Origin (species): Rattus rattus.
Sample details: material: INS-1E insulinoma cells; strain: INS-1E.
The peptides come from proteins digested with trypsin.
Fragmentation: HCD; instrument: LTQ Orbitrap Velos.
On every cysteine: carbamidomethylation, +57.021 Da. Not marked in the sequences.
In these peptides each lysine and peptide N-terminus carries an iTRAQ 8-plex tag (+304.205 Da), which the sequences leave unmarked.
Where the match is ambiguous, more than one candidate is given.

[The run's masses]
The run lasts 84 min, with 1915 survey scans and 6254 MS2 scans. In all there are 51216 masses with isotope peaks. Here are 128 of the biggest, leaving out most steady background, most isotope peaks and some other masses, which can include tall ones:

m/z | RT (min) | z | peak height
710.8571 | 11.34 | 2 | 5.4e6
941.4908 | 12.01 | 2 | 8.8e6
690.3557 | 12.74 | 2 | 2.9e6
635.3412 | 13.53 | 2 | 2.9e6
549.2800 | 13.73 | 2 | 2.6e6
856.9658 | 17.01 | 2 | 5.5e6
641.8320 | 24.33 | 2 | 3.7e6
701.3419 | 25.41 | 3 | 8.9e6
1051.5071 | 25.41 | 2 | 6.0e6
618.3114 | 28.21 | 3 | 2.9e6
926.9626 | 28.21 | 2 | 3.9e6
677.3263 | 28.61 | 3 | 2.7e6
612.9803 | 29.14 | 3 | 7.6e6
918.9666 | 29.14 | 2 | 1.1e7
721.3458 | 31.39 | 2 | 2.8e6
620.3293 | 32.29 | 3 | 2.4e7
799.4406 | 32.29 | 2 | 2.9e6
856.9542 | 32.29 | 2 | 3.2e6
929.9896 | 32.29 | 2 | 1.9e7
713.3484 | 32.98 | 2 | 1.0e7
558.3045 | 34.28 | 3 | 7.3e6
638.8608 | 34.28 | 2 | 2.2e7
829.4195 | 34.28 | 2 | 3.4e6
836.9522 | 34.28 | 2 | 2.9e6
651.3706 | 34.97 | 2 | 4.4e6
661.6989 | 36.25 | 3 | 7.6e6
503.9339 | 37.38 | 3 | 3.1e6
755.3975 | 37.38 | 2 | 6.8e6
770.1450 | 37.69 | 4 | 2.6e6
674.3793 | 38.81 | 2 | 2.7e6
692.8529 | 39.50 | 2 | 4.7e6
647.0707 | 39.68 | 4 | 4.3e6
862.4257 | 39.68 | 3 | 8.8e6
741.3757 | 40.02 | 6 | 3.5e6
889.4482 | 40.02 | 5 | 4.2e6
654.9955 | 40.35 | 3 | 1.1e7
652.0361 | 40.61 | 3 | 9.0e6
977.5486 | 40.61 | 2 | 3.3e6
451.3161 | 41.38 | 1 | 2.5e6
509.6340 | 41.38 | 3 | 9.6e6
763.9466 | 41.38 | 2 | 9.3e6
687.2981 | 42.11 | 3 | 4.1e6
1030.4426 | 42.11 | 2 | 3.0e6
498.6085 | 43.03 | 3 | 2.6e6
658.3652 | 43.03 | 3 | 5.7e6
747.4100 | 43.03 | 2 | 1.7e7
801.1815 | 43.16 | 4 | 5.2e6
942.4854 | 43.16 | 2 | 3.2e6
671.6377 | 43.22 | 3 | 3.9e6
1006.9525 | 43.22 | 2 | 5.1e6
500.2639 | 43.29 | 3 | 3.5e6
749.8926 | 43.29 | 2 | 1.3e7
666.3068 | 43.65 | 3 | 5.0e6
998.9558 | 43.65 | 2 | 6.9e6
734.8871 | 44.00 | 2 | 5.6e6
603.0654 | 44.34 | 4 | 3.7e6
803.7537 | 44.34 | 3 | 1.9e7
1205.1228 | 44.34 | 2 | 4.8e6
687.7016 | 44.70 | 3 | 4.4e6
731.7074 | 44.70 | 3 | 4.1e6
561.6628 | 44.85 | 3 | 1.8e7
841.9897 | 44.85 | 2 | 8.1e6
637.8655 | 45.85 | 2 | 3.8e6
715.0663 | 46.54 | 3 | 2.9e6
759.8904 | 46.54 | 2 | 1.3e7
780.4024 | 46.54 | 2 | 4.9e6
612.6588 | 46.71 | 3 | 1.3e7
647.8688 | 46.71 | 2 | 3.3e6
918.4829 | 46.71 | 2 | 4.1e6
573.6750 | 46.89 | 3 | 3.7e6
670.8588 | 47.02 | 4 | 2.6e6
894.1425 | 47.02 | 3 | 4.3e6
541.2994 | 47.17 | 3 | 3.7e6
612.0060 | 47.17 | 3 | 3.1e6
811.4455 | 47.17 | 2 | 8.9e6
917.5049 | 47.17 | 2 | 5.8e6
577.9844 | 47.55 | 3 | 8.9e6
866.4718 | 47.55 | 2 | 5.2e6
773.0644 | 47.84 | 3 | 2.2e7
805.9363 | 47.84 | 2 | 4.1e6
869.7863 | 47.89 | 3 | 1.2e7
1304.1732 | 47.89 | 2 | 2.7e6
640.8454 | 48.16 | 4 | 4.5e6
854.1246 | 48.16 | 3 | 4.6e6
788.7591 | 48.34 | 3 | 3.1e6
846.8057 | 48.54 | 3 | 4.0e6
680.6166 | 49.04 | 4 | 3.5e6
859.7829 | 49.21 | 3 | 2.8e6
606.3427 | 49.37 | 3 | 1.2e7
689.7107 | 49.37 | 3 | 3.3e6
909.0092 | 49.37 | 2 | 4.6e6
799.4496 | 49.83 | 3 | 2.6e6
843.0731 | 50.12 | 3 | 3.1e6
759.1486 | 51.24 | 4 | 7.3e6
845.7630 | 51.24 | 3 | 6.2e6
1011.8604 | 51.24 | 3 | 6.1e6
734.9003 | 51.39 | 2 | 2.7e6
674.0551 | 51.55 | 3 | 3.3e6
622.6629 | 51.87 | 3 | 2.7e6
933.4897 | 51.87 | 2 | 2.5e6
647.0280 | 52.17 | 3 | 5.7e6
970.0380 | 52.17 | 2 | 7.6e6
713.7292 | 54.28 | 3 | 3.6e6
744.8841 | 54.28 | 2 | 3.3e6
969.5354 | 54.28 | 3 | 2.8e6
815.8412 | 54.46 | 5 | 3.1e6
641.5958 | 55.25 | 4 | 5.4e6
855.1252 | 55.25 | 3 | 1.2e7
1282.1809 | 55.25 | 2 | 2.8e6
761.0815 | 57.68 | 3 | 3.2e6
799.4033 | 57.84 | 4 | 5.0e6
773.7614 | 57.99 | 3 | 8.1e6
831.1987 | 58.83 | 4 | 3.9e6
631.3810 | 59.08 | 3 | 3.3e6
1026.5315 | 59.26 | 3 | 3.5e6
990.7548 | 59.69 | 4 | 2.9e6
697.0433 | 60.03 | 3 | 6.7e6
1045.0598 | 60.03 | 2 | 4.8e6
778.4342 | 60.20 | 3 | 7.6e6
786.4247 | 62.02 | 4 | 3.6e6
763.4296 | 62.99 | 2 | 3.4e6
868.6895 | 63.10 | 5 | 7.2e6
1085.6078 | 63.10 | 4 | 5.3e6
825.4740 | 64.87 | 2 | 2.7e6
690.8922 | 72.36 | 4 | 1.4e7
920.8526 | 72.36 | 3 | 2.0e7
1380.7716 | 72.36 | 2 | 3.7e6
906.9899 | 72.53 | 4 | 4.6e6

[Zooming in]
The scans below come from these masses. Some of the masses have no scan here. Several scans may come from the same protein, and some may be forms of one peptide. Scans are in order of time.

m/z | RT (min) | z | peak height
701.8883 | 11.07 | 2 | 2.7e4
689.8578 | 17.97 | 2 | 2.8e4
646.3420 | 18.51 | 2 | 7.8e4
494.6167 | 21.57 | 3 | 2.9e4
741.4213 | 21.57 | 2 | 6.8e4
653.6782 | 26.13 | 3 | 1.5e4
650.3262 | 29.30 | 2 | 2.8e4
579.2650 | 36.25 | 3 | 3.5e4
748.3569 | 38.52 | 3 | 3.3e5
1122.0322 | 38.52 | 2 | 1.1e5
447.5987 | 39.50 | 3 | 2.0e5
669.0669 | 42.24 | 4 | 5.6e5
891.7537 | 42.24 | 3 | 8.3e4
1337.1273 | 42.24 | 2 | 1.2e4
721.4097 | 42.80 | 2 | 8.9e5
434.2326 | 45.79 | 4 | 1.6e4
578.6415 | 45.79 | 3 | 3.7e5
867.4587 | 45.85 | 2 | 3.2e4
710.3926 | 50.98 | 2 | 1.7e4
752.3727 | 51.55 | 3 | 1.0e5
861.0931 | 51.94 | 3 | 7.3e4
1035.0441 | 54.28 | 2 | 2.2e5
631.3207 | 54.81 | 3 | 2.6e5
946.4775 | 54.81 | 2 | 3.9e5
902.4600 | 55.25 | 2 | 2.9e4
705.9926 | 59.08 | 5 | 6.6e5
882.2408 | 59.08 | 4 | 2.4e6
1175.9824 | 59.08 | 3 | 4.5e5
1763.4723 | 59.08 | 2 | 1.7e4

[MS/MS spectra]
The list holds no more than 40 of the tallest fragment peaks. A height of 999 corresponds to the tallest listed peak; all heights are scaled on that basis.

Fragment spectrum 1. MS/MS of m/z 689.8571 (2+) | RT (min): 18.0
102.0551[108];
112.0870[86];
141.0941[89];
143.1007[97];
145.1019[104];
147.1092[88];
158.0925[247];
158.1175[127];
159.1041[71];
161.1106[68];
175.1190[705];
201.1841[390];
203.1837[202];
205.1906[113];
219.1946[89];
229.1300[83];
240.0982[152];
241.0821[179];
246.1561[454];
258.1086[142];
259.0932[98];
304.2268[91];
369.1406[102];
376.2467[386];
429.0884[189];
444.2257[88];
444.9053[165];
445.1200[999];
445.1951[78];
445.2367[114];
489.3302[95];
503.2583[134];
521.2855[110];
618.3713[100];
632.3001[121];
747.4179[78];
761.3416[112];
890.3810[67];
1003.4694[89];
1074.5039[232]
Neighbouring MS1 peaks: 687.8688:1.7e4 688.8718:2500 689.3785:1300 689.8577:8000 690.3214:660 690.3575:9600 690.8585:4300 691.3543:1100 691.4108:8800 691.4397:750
Candidate: ALEEEQEAR
Confidence: secure, 99%
From: Myosin heavy chain 14 (Myh14, A0A8I6A9A3, Rattus norvegicus)
Matched peaks:
102.0551[108] imm E;
112.0870[86] imm R-NH3;
141.0941[89] ?;
143.1007[97] ?;
145.1019[104] ?;
147.1092[88] ?;
158.0925[247] y1-NH3;
158.1175[127] ?;
159.1041[71] ?;
161.1106[68] ?;
175.1190[705] y1;
201.1841[390] ?;
203.1837[202] ?;
205.1906[113] ?;
219.1946[89] ?;
229.1300[83] y2-NH3;
240.0982[152] ?;
241.0821[179] ?;
246.1561[454] y2;
258.1086[142] ?;
259.0932[98] ?;
304.2268[91] ?;
369.1406[102] ?;
376.2467[386] b1;
429.0884[189] ?;
444.2257[88] ?;
444.9053[165] ?;
445.1200[999] ?;
445.1951[78] ?;
445.2367[114] ?;
489.3302[95] b2;
503.2583[134] y4;
521.2855[110] ?;
618.3713[100] b3;
632.3001[121] y5;
747.4179[78] b4;
761.3416[112] y6;
890.3810[67] y7;
1003.4694[89] y8;
1074.5039[232] ?

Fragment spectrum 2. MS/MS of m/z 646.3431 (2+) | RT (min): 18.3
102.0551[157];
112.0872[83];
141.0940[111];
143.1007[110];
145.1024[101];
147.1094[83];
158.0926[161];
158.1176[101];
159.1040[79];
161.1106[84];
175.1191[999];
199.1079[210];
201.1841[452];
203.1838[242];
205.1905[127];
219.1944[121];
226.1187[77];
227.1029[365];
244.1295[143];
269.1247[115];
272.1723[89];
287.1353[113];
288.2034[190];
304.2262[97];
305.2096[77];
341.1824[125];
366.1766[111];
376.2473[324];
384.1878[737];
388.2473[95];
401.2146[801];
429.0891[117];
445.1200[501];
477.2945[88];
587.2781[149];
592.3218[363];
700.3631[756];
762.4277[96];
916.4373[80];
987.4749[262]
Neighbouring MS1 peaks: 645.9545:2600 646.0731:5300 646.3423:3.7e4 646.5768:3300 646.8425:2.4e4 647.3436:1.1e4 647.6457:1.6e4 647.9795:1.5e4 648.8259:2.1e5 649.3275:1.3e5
Candidate: ATDLGEPER
Confidence: secure, 99%
From: TSC22 domain family protein 1 (Tsc22d1, P62501, Rattus norvegicus)
Matched peaks:
102.0551[157] imm E;
112.0872[83] imm R-NH3;
141.0940[111] ?;
143.1007[110] ?;
145.1024[101] ?;
147.1094[83] ?;
158.0926[161] y1-NH3;
158.1176[101] ?;
159.1040[79] ?;
161.1106[84] ?;
175.1191[999] y1;
199.1079[210] internal-EP-CO;
201.1841[452] ?;
203.1838[242] ?;
205.1905[127] ?;
219.1944[121] ?;
226.1187[77] ?;
227.1029[365] internal-EP;
244.1295[143] ?;
269.1247[115] ?;
272.1723[89] ?;
287.1353[113] y2-NH3;
288.2034[190] ?;
304.2262[97] ?;
305.2096[77] cleaved tag;
341.1824[125] ?;
366.1766[111] ?;
376.2473[324] b1;
384.1878[737] y3-NH3;
388.2473[95] ?;
401.2146[801] y3;
429.0891[117] ?;
445.1200[501] ?;
477.2945[88] b2;
587.2781[149] y5;
592.3218[363] b3;
700.3631[756] y6;
762.4277[96] b5;
916.4373[80] y8;
987.4749[262] ?

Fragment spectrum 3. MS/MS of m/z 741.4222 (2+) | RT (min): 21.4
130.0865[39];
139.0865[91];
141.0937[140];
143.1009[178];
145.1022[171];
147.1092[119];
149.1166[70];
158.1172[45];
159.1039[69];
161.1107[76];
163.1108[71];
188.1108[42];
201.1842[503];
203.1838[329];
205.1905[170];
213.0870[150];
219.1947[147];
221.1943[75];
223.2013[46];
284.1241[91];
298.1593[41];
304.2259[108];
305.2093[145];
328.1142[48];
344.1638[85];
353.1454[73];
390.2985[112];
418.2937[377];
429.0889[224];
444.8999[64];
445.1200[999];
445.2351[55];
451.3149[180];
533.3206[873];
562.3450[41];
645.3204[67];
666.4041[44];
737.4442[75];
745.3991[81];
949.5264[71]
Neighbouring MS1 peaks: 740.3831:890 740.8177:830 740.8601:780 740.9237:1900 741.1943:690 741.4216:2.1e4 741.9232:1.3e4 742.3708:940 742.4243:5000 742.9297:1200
Candidate: LDPDASQK
Confidence: secure, 99%
From: Treacher Collins Franceschetti syndrome 1, homolog (Predicted), isoform CRA_a (Tcof1_predicted, A6IXE0, Rattus norvegicus)
Matched peaks:
130.0865[39] ?;
139.0865[91] ?;
141.0937[140] ?;
143.1009[178] ?;
145.1022[171] ?;
147.1092[119] ?;
149.1166[70] ?;
158.1172[45] ?;
159.1039[69] ?;
161.1107[76] ?;
163.1108[71] ?;
188.1108[42] ?;
201.1842[503] ?;
203.1838[329] ?;
205.1905[170] ?;
213.0870[150] ?;
219.1947[147] ?;
221.1943[75] ?;
223.2013[46] ?;
284.1241[91] internal-PDA;
298.1593[41] ?;
304.2259[108] ?;
305.2093[145] cleaved tag;
328.1142[48] internal-DPD;
344.1638[85] ?;
353.1454[73] ?;
390.2985[112] a1;
418.2937[377] b1;
429.0889[224] ?;
444.8999[64] ?;
445.1200[999] ?;
445.2351[55] ?;
451.3149[180] y1;
533.3206[873] b2;
562.3450[41] y2-NH3;
645.3204[67] ?;
666.4041[44] y3;
737.4442[75] y4;
745.3991[81] b4;
949.5264[71] y6

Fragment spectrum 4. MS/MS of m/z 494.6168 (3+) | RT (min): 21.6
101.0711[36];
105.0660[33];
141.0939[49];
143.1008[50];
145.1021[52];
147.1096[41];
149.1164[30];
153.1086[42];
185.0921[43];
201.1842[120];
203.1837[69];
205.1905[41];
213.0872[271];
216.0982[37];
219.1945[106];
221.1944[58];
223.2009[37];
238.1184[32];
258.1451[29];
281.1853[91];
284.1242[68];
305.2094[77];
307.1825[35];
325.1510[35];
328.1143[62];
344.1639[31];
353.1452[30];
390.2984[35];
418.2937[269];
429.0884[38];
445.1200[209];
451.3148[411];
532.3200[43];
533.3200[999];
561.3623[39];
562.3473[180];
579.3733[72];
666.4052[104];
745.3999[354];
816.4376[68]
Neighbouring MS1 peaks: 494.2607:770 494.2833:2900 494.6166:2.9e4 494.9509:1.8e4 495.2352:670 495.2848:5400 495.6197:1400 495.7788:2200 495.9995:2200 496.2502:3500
Same neutral mass as scan 3, in a different charge state and at about the same time. The peaks in common include that scan's b1, b2, b4, y1 and y3.
Candidate: LDPDASQK
Confidence: secure, 99%
From: Treacher Collins Franceschetti syndrome 1, homolog (Predicted), isoform CRA_a (Tcof1_predicted, A6IXE0, Rattus norvegicus)
Matched peaks:
101.0711[36] imm Q;
105.0660[33] ?;
141.0939[49] ?;
143.1008[50] ?;
145.1021[52] ?;
147.1096[41] ?;
149.1164[30] ?;
153.1086[42] ?;
185.0921[43] internal-DP-CO;
201.1842[120] ?;
203.1837[69] ?;
205.1905[41] ?;
213.0872[271] internal-DP;
216.0982[37] internal-SQ;
219.1945[106] ?;
221.1944[58] ?;
223.2009[37] ?;
238.1184[32] ?;
258.1451[29] ?;
281.1853[91] ?;
284.1242[68] internal-PDA;
305.2094[77] cleaved tag;
307.1825[35] ?;
325.1510[35] ?;
328.1143[62] internal-DPD;
344.1639[31] ?;
353.1452[30] ?;
390.2984[35] a1;
418.2937[269] b1;
429.0884[38] ?;
445.1200[209] ?;
451.3148[411] y1;
532.3200[43] ?;
533.3200[999] b2;
561.3623[39] y2-H2O;
562.3473[180] y2-NH3;
579.3733[72] y2;
666.4052[104] y3;
745.3999[354] b4;
816.4376[68] b5

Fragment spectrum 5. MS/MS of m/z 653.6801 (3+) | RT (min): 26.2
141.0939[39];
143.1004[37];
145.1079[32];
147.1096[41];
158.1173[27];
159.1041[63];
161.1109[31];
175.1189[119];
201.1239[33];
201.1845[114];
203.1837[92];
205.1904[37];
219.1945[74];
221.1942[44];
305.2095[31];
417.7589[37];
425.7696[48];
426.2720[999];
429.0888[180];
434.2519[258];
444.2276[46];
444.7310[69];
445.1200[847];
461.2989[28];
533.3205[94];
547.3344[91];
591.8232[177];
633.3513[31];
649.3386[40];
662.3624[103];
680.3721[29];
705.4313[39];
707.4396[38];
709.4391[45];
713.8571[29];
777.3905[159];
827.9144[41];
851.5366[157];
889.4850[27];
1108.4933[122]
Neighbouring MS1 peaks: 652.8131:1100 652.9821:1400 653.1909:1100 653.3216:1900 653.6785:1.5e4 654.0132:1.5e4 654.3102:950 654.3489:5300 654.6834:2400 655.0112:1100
Candidate: EVEN[Deamidated]SEDPKFR
Confidence: secure, 99%
From: Vinculin (Vcl, P85972, Rattus norvegicus)
Matched peaks:
141.0939[39] ?;
143.1004[37] ?;
145.1079[32] ?;
147.1096[41] ?;
158.1173[27] ?;
159.1041[63] ?;
161.1109[31] ?;
175.1189[119] y1;
201.1239[33] ?;
201.1845[114] ?;
203.1837[92] ?;
205.1904[37] ?;
219.1945[74] ?;
221.1942[44] ?;
305.2095[31] cleaved tag;
417.7589[37] y4-NH3^2;
425.7696[48] ?;
426.2720[999] y4^2;
429.0888[180] ?;
434.2519[258] b1;
444.2276[46] ?;
444.7310[69] ?;
445.1200[847] ?;
461.2989[28] ?;
533.3205[94] b2;
547.3344[91] ?;
591.8232[177] y7^2;
633.3513[31] ?;
649.3386[40] y8^2;
662.3624[103] b3;
680.3721[29] ?;
705.4313[39] ?;
707.4396[38] ?;
709.4391[45] ?;
713.8571[29] y9^2;
777.3905[159] b4;
827.9144[41] ?;
851.5366[157] y4;
889.4850[27] ?;
1108.4933[122] b7

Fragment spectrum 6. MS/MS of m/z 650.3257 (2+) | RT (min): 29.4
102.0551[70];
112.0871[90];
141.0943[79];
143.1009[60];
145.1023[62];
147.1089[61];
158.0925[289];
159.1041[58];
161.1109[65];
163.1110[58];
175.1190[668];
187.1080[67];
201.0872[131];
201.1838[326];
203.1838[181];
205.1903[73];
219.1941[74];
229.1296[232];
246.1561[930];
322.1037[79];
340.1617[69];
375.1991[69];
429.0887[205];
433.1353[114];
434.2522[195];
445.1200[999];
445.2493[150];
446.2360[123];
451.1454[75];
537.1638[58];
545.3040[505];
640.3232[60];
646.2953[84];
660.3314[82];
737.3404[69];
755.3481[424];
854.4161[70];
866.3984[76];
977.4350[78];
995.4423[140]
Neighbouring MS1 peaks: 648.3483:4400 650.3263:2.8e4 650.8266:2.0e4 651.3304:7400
Candidate: M[Oxidation]MGREEAR
Confidence: favoured, 70%
Lower-ranked matches: MM[Oxidation]GREEAR, outside chance, 25%
Same sequence; the site is what is uncertain.
From: RCG46131 (rCG_46131, A6IC43, Rattus norvegicus)
Matched peaks for the first candidate:
102.0551[70] imm E;
112.0871[90] imm R-NH3;
141.0943[79] ?;
143.1009[60] ?;
145.1023[62] ?;
147.1089[61] ?;
158.0925[289] y1-NH3;
159.1041[58] ?;
161.1109[65] ?;
163.1110[58] ?;
175.1190[668] y1;
187.1080[67] ?;
201.0872[131] ?;
201.1838[326] ?;
203.1838[181] ?;
205.1903[73] ?;
219.1941[74] ?;
229.1296[232] y2-NH3;
246.1561[930] y2;
322.1037[79] ?;
340.1617[69] ?;
375.1991[69] y3;
429.0887[205] ?;
433.1353[114] ?;
434.2522[195] ?;
445.1200[999] ?;
445.2493[150] ?;
446.2360[123] ?;
451.1454[75] ?;
537.1638[58] ?;
545.3040[505] ?;
640.3232[60] ?;
646.2953[84] ?;
660.3314[82] ?;
737.3404[69] ?;
755.3481[424] ?;
854.4161[70] ?;
866.3984[76] ?;
977.4350[78] ?;
995.4423[140] ?

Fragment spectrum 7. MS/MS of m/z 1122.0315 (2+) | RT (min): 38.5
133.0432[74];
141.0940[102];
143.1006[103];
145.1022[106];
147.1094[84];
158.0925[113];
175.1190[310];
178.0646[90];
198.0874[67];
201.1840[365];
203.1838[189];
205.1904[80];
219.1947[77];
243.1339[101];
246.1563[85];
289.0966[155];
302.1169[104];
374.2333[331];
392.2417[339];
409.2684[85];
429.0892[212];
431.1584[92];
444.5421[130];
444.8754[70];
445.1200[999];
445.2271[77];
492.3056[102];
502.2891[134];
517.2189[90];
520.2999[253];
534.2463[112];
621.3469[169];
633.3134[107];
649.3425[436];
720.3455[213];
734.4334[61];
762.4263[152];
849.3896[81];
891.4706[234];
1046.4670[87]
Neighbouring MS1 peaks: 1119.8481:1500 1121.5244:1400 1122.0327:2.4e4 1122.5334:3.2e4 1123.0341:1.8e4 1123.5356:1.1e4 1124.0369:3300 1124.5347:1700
Candidate: SQELELENM[Oxidation]ESVCQAR
Confidence: secure, 99%
From: Nesprin-2 (Syne2, A0A8I5ZNW6, Rattus norvegicus)
Matched peaks:
133.0432[74] imm C(cam);
141.0940[102] ?;
143.1006[103] ?;
145.1022[106] ?;
147.1094[84] ?;
158.0925[113] y1-NH3;
175.1190[310] y1;
178.0646[90] ?;
198.0874[67] ?;
201.1840[365] ?;
203.1838[189] ?;
205.1904[80] ?;
219.1947[77] ?;
243.1339[101] internal-EL;
246.1563[85] y2;
289.0966[155] internal-CQ;
302.1169[104] ?;
374.2333[331] ?;
392.2417[339] b1;
409.2684[85] ?;
429.0892[212] ?;
431.1584[92] ?;
444.5421[130] ?;
444.8754[70] ?;
445.1200[999] ?;
445.2271[77] ?;
492.3056[102] a2;
502.2891[134] b2-H2O;
517.2189[90] y4-NH3;
520.2999[253] b2;
534.2463[112] y4;
621.3469[169] a3;
633.3134[107] y5;
649.3425[436] b3;
720.3455[213] y6;
734.4334[61] a4;
762.4263[152] b4;
849.3896[81] y7;
891.4706[234] b5;
1046.4670[87] y9-CH4SO

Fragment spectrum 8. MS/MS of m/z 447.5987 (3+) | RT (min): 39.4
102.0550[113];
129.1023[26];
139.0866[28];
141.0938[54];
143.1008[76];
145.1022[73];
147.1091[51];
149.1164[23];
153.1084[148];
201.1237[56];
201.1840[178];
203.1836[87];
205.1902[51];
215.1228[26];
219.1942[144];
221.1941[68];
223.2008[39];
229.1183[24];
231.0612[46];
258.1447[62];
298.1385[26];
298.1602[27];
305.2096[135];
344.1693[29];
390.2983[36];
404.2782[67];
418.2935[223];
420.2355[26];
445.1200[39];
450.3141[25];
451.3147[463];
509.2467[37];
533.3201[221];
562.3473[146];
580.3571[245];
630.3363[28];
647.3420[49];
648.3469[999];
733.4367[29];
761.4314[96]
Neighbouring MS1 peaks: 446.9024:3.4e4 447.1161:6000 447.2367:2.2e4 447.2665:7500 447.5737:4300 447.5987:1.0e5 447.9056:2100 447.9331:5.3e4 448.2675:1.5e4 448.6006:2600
Candidate: GGGGGGSRK
Confidence: favoured, 80%
From: Adenylate cyclase type 8 (Adcy8, P40146, Rattus norvegicus), if the peptide is right
Matched peaks:
102.0550[113] ?;
129.1023[26] ?;
139.0866[28] ?;
141.0938[54] ?;
143.1008[76] ?;
145.1022[73] ?;
147.1091[51] ?;
149.1164[23] ?;
153.1084[148] ?;
201.1237[56] ?;
201.1840[178] ?;
203.1836[87] ?;
205.1902[51] ?;
215.1228[26] ?;
219.1942[144] ?;
221.1941[68] ?;
223.2008[39] ?;
229.1183[24] ?;
231.0612[46] ?;
258.1447[62] ?;
298.1385[26] ?;
298.1602[27] ?;
305.2096[135] cleaved tag;
344.1693[29] ?;
390.2983[36] ?;
404.2782[67] ?;
418.2935[223] ?;
420.2355[26] ?;
445.1200[39] ?;
450.3141[25] ?;
451.3147[463] y1;
509.2467[37] ?;
533.3201[221] ?;
562.3473[146] ?;
580.3571[245] ?;
630.3363[28] ?;
647.3420[49] b6;
648.3469[999] ?;
733.4367[29] y4-H2O;
761.4314[96] ?

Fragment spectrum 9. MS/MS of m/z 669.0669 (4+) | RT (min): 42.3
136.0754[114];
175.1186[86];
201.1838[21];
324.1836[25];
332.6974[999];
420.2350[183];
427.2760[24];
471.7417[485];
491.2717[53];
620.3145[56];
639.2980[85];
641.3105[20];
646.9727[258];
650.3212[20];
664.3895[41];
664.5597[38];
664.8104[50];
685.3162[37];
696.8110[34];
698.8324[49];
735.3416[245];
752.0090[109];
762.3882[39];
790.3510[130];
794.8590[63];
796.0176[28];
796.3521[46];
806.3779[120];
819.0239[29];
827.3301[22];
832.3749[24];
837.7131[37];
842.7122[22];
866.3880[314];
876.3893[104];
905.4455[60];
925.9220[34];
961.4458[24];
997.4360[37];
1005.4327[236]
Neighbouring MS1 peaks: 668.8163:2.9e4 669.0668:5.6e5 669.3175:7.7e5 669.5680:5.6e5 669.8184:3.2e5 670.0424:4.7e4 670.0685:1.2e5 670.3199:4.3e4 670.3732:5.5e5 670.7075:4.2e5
Candidate: DAEDAVYGRDGYDYDGYRLR
Confidence: secure, 99%
From: Serine/arginine-rich splicing factor 1 (Srsf1, A0A8I6GMR8, Rattus norvegicus)
Matched peaks:
136.0754[114] imm Y;
175.1186[86] y1;
201.1838[21] ?;
324.1836[25] y5-NH3^2;
332.6974[999] y5^2;
420.2350[183] b1;
427.2760[24] y3-NH3;
471.7417[485] y7^2;
491.2717[53] b2;
620.3145[56] b3;
639.2980[85] y10^2;
641.3105[20] b9^2;
646.9727[258] y16^3;
650.3212[20] ?;
664.3895[41] y5;
664.5597[38] precursor-H2O^4;
664.8104[50] precursor-NH3^4;
685.3162[37] y17^3;
696.8110[34] y11^2;
698.8324[49] b10^2;
735.3416[245] b4;
752.0090[109] y19^3;
762.3882[39] y6-NH3;
790.3510[130] ?;
794.8590[63] y13-NH3^2;
796.0176[28] b18^3;
796.3521[46] b18^3 13C;
806.3779[120] b5;
819.0239[29] ?;
827.3301[22] ?;
832.3749[24] ?;
837.7131[37] ?;
842.7122[22] ?;
866.3880[314] b13^2;
876.3893[104] y14-NH3^2;
905.4455[60] b6;
925.9220[34] y15-NH3^2;
961.4458[24] y16-NH3^2;
997.4360[37] ?;
1005.4327[236] b15^2

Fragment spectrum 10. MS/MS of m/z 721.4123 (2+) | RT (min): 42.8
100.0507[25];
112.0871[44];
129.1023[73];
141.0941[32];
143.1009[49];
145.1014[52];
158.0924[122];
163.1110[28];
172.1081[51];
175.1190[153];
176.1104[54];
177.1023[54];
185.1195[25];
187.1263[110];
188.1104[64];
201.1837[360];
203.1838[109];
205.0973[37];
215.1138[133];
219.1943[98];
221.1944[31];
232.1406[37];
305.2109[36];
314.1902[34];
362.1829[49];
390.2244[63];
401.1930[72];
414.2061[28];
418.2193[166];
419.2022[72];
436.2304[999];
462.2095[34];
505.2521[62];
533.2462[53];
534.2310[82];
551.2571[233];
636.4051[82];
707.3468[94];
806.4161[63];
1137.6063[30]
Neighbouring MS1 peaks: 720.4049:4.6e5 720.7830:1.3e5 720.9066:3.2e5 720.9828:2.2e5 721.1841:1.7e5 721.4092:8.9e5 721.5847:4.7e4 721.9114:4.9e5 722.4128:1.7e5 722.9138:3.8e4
Candidate: unidentified

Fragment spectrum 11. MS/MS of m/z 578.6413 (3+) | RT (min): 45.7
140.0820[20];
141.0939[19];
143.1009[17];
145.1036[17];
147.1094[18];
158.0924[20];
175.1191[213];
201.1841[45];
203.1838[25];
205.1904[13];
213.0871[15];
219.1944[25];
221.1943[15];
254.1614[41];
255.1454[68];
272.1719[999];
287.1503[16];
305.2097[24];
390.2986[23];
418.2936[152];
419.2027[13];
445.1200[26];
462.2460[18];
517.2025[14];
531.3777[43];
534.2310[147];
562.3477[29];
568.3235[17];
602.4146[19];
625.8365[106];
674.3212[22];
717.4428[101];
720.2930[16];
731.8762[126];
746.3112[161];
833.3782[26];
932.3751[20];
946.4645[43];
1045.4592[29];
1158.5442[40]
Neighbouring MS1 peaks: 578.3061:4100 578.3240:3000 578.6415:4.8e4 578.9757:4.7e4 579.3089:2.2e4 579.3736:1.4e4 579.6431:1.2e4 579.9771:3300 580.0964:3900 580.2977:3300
Candidate: LIADFRDDPDPR
Confidence: secure, 99%
From: Aspartate aminotransferase, cytoplasmic (Got1, P13221, Rattus norvegicus)
Matched peaks:
140.0820[20] ?;
141.0939[19] ?;
143.1009[17] ?;
145.1036[17] ?;
147.1094[18] ?;
158.0924[20] y1-NH3;
175.1191[213] y1;
201.1841[45] ?;
203.1838[25] ?;
205.1904[13] ?;
213.0871[15] internal-DP;
219.1944[25] ?;
221.1943[15] ?;
254.1614[41] y2-H2O;
255.1454[68] y2-NH3;
272.1719[999] y2;
287.1503[16] ?;
305.2097[24] cleaved tag;
390.2986[23] a1;
418.2936[152] b1;
419.2027[13] internal-DFR;
445.1200[26] ?;
462.2460[18] ?;
517.2025[14] ?;
531.3777[43] b2;
534.2310[147] internal-DFRD;
562.3477[29] ?;
568.3235[17] b7^2;
602.4146[19] b3;
625.8365[106] b8^2;
674.3212[22] ?;
717.4428[101] b4;
720.2930[16] ?;
731.8762[126] b10^2;
746.3112[161] ?;
833.3782[26] ?;
932.3751[20] ?;
946.4645[43] ?;
1045.4592[29] ?;
1158.5442[40] ?

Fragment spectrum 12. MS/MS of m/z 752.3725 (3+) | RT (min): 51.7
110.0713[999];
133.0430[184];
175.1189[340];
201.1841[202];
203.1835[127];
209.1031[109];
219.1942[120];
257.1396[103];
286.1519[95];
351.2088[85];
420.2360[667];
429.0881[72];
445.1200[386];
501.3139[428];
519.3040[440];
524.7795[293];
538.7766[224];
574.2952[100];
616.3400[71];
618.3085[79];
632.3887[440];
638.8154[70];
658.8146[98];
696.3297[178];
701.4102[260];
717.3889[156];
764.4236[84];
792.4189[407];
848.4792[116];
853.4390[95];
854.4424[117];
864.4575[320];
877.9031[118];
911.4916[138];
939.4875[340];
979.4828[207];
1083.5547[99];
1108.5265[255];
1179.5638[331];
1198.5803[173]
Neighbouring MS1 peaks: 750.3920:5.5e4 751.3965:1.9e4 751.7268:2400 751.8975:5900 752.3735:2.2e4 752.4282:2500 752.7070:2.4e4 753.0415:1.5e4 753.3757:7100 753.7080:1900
Candidate: DVICFHAEDFTDVVQR
Confidence: secure, 99%
From: Round spermatid basic protein 1 (Rsbn1, D4A1U7, Rattus norvegicus)
Matched peaks:
110.0713[999] imm H;
133.0430[184] imm C(cam);
175.1189[340] y1;
201.1841[202] ?;
203.1835[127] ?;
209.1031[109] internal-HA;
219.1942[120] ?;
257.1396[103] ?;
286.1519[95] y2-NH3;
351.2088[85] ?;
420.2360[667] b1;
429.0881[72] ?;
445.1200[386] ?;
501.3139[428] y4;
519.3040[440] b2;
524.7795[293] ?;
538.7766[224] b6^2;
574.2952[100] b7^2;
616.3400[71] y5;
618.3085[79] ?;
632.3887[440] b3;
638.8154[70] b8^2;
658.8146[98] y11^2;
696.3297[178] b9^2;
701.4102[260] ?;
717.3889[156] y6;
764.4236[84] a4;
792.4189[407] b4;
848.4792[116] ?;
853.4390[95] ?;
854.4424[117] ?;
864.4575[320] y7;
877.9031[118] b12^2;
911.4916[138] a5;
939.4875[340] b5;
979.4828[207] y8;
1083.5547[99] ?;
1108.5265[255] y9;
1179.5638[331] y10;
1198.5803[173] ?

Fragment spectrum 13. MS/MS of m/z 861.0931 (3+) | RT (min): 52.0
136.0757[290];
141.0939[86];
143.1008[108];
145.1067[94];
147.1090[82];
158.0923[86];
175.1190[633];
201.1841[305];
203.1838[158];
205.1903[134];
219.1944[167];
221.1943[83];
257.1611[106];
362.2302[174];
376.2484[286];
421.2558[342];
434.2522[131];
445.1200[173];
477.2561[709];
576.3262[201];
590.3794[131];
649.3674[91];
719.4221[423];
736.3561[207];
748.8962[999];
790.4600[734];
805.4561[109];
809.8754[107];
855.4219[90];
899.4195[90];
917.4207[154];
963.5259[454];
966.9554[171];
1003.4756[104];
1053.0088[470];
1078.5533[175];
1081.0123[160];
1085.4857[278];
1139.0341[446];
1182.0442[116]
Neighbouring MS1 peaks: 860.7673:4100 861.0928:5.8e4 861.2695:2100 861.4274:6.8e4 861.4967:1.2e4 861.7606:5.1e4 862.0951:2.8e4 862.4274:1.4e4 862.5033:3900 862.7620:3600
Candidate: GDVCYADVYRDGTGVVEFVR
Confidence: secure, 99%
From: Serine/arginine-rich splicing factor 1 (Srsf1, A0A8I6GMR8, Rattus norvegicus)
Matched peaks:
136.0757[290] imm Y;
141.0939[86] ?;
143.1008[108] ?;
145.1067[94] ?;
147.1090[82] ?;
158.0923[86] y1-NH3;
175.1190[633] y1;
201.1841[305] ?;
203.1838[158] ?;
205.1903[134] ?;
219.1944[167] ?;
221.1943[83] ?;
257.1611[106] y2-NH3;
362.2302[174] b1;
376.2484[286] ?;
421.2558[342] y3;
434.2522[131] ?;
445.1200[173] ?;
477.2561[709] b2;
576.3262[201] b3;
590.3794[131] ?;
649.3674[91] y5;
719.4221[423] ?;
736.3561[207] b4;
748.8962[999] y13^2;
790.4600[734] ?;
805.4561[109] y7;
809.8754[107] b11^2;
855.4219[90] precursor-NH3^3;
899.4195[90] b5;
917.4207[154] b14^2;
963.5259[454] y9;
966.9554[171] b15^2;
1003.4756[104] y17^2;
1053.0088[470] y18^2;
1078.5533[175] y10;
1081.0123[160] b17^2;
1085.4857[278] b7;
1139.0341[446] ?;
1182.0442[116] ?

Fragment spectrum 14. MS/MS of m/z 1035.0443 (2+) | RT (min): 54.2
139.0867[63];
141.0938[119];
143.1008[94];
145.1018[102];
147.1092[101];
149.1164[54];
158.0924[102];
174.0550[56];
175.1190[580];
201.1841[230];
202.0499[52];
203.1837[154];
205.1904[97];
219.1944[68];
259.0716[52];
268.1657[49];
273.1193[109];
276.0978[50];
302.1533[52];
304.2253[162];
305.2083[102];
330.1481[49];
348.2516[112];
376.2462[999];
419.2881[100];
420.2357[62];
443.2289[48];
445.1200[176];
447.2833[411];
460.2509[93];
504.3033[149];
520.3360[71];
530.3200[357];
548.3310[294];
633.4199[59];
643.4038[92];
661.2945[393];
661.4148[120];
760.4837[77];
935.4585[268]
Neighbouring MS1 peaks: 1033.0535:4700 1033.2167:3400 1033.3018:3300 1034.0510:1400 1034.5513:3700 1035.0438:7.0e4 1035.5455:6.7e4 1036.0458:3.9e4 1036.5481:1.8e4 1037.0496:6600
Candidate: AATIVATSDGSLW[Dioxidation]GLDR
Confidence: probable, 85%
From: cAMP-dependent protein kinase type II-alpha regulatory subunit (Prkar2a, P12368, Rattus norvegicus)
Matched peaks:
139.0867[63] ?;
141.0938[119] ?;
143.1008[94] ?;
145.1018[102] ?;
147.1092[101] ?;
149.1164[54] ?;
158.0924[102] y1-NH3;
174.0550[56] ?;
175.1190[580] y1;
201.1841[230] ?;
202.0499[52] ?;
203.1837[154] ?;
205.1904[97] ?;
219.1944[68] ?;
259.0716[52] ?;
268.1657[49] ?;
273.1193[109] y2-NH3;
276.0978[50] internal-W[Dioxidation]G;
302.1533[52] ?;
304.2253[162] ?;
305.2083[102] cleaved tag;
330.1481[49] ?;
348.2516[112] a1;
376.2462[999] b1;
419.2881[100] a2;
420.2357[62] ?;
443.2289[48] y4-NH3;
445.1200[176] ?;
447.2833[411] b2;
460.2509[93] y4;
504.3033[149] ?;
520.3360[71] a3;
530.3200[357] b3-H2O;
548.3310[294] b3;
633.4199[59] a4;
643.4038[92] b4-H2O;
661.2945[393] y5-NH3;
661.4148[120] b4;
760.4837[77] b5;
935.4585[268] y8

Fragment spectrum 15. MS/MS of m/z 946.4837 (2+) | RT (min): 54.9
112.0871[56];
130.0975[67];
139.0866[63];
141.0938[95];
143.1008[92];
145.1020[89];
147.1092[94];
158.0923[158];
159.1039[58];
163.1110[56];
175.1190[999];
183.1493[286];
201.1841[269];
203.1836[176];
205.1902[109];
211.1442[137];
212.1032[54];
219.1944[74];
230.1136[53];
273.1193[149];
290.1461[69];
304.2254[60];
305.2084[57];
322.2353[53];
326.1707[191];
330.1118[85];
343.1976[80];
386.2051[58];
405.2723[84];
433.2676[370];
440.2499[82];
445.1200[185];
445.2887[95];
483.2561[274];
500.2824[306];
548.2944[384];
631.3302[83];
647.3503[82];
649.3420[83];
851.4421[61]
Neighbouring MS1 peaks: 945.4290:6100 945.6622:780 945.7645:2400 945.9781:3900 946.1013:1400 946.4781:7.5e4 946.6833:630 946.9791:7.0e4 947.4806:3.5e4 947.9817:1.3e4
Candidate: QDTFSGTGFFPLDR
Confidence: probable, 90%
From: Ubiquitin carboxyl-terminal hydrolase 15 (Usp15, Q9R085, Rattus norvegicus)
Matched peaks:
112.0871[56] imm R-NH3;
130.0975[67] ?;
139.0866[63] ?;
141.0938[95] ?;
143.1008[92] ?;
145.1020[89] ?;
147.1092[94] ?;
158.0923[158] y1-NH3;
159.1039[58] ?;
163.1110[56] ?;
175.1190[999] y1;
183.1493[286] internal-PL-CO;
201.1841[269] ?;
203.1836[176] ?;
205.1902[109] ?;
211.1442[137] internal-PL;
212.1032[54] ?;
219.1944[74] ?;
230.1136[53] ?;
273.1193[149] y2-NH3;
290.1461[69] y2;
304.2254[60] ?;
305.2084[57] cleaved tag;
322.2353[53] ?;
326.1707[191] internal-PLD;
330.1118[85] ?;
343.1976[80] ?;
386.2051[58] y3-NH3;
405.2723[84] a1;
433.2676[370] b1;
440.2499[82] ?;
445.1200[185] ?;
445.2887[95] ?;
483.2561[274] y4-NH3;
500.2824[306] y4;
548.2944[384] b2;
631.3302[83] b3-H2O;
647.3503[82] y5;
649.3420[83] b3;
851.4421[61] y7

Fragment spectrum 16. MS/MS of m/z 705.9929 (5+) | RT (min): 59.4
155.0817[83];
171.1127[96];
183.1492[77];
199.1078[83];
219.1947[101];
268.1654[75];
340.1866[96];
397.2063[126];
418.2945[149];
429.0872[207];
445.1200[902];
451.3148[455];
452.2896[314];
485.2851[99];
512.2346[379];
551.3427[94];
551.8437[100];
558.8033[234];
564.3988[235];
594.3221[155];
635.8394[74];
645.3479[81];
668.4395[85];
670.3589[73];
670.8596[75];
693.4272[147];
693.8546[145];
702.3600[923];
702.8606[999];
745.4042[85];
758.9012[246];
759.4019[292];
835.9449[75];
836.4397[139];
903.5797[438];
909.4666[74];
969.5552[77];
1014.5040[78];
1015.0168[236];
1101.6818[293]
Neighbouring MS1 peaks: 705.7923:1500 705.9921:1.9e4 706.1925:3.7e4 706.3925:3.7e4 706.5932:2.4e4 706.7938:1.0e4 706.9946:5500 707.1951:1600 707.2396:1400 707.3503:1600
Candidate: IHISDVM[Oxidation]ATDLPGLEDLGVQPTPLELK
Confidence: secure, 99%
From: NADH dehydrogenase [ubiquinone] 1 alpha subcomplex subunit 9, mitochondrial (Ndufa9, Q5BK63, Rattus norvegicus)
Matched peaks:
155.0817[83] internal-PG;
171.1127[96] internal-GL;
183.1492[77] ?;
199.1078[83] internal-PT;
219.1947[101] ?;
268.1654[75] internal-LPG;
340.1866[96] internal-PLE;
397.2063[126] internal-PGLE;
418.2945[149] b1;
429.0872[207] ?;
445.1200[902] ?;
451.3148[455] y1;
452.2896[314] y5^2;
485.2851[99] b6^2;
512.2346[379] internal-PGLED;
551.3427[94] y7^2;
551.8437[100] y7^2 13C;
558.8033[234] b7^2;
564.3988[235] y2;
594.3221[155] b8^2;
635.8394[74] b9-H2O^2;
645.3479[81] ?;
668.4395[85] b3;
670.3589[73] ?;
670.8596[75] ?;
693.4272[147] ?;
693.8546[145] ?;
702.3600[923] b10^2;
702.8606[999] b10^2 13C;
745.4042[85] ?;
758.9012[246] b11^2;
759.4019[292] b11^2 13C;
835.9449[75] b13^2;
836.4397[139] b13^2 13C;
903.5797[438] y5;
909.4666[74] ?;
969.5552[77] b6;
1014.5040[78] b16^2;
1015.0168[236] ?;
1101.6818[293] y7

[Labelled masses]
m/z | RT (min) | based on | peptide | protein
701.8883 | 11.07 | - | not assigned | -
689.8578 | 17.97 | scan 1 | ALEEEQEAR | Myh14
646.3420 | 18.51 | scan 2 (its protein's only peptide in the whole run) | ATDLGEPER | Tsc22d1 (rests on one peptide)
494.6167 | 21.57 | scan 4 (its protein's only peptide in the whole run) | LDPDASQK | Treacher Collins Franceschetti syndrome 1, homolog (Predicted), isoform CRA_a (A6IXE0) (rests on one peptide)
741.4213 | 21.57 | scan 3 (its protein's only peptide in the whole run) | LDPDASQK | Treacher Collins Franceschetti syndrome 1, homolog (Predicted), isoform CRA_a (A6IXE0) (rests on one peptide)
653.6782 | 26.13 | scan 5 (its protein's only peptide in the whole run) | EVEN[Deamidated]SEDPKFR | Vcl (rests on one peptide)
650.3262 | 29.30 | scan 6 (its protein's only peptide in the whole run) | M[Oxidation]MGREEAR (site uncertain) | RCG46131 (A6IC43) (rests on one peptide)
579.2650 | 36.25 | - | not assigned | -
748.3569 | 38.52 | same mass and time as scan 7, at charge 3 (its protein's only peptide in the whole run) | SQELELENM[Oxidation]ESVCQAR | Syne2 (rests on one peptide)
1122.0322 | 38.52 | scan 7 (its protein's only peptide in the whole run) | SQELELENM[Oxidation]ESVCQAR | Syne2 (rests on one peptide)
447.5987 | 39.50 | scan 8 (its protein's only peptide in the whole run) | GGGGGGSRK (uncertain) | Adcy8, if the peptide is right (rests on one peptide)
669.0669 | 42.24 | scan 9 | DAEDAVYGRDGYDYDGYRLR | Srsf1
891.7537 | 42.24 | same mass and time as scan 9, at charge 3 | DAEDAVYGRDGYDYDGYRLR | Srsf1
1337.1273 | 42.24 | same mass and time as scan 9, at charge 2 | DAEDAVYGRDGYDYDGYRLR | Srsf1
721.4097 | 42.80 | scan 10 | not assigned | -
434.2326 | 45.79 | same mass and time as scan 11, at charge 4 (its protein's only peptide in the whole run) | LIADFRDDPDPR | Got1 (rests on one peptide)
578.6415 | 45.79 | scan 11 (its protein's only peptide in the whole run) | LIADFRDDPDPR | Got1 (rests on one peptide)
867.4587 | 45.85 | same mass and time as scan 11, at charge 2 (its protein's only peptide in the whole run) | LIADFRDDPDPR | Got1 (rests on one peptide)
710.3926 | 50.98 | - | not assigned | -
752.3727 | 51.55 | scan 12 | DVICFHAEDFTDVVQR | Rsbn1
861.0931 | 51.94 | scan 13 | GDVCYADVYRDGTGVVEFVR | Srsf1
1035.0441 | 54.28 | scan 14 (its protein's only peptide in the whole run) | AATIVATSDGSLW[Dioxidation]GLDR | Prkar2a (rests on one peptide)
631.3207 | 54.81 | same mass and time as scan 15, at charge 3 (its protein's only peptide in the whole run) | QDTFSGTGFFPLDR | Usp15 (rests on one peptide)
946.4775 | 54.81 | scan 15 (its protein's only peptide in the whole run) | QDTFSGTGFFPLDR | Usp15 (rests on one peptide)
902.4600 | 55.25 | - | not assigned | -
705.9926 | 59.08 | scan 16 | IHISDVM[Oxidation]ATDLPGLEDLGVQPTPLELK | Ndufa9
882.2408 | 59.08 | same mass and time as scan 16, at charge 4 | IHISDVM[Oxidation]ATDLPGLEDLGVQPTPLELK | Ndufa9
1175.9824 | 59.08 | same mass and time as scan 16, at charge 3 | IHISDVM[Oxidation]ATDLPGLEDLGVQPTPLELK | Ndufa9
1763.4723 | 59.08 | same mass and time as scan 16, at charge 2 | IHISDVM[Oxidation]ATDLPGLEDLGVQPTPLELK | Ndufa9

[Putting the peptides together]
- Scans 9 and 13: 2 peptides of Serine/arginine-rich splicing factor 1 (Srsf1, A0A8I6GMR8, Rattus norvegicus). These scans cover residues 66-85 and 145-164 of its 253 residues.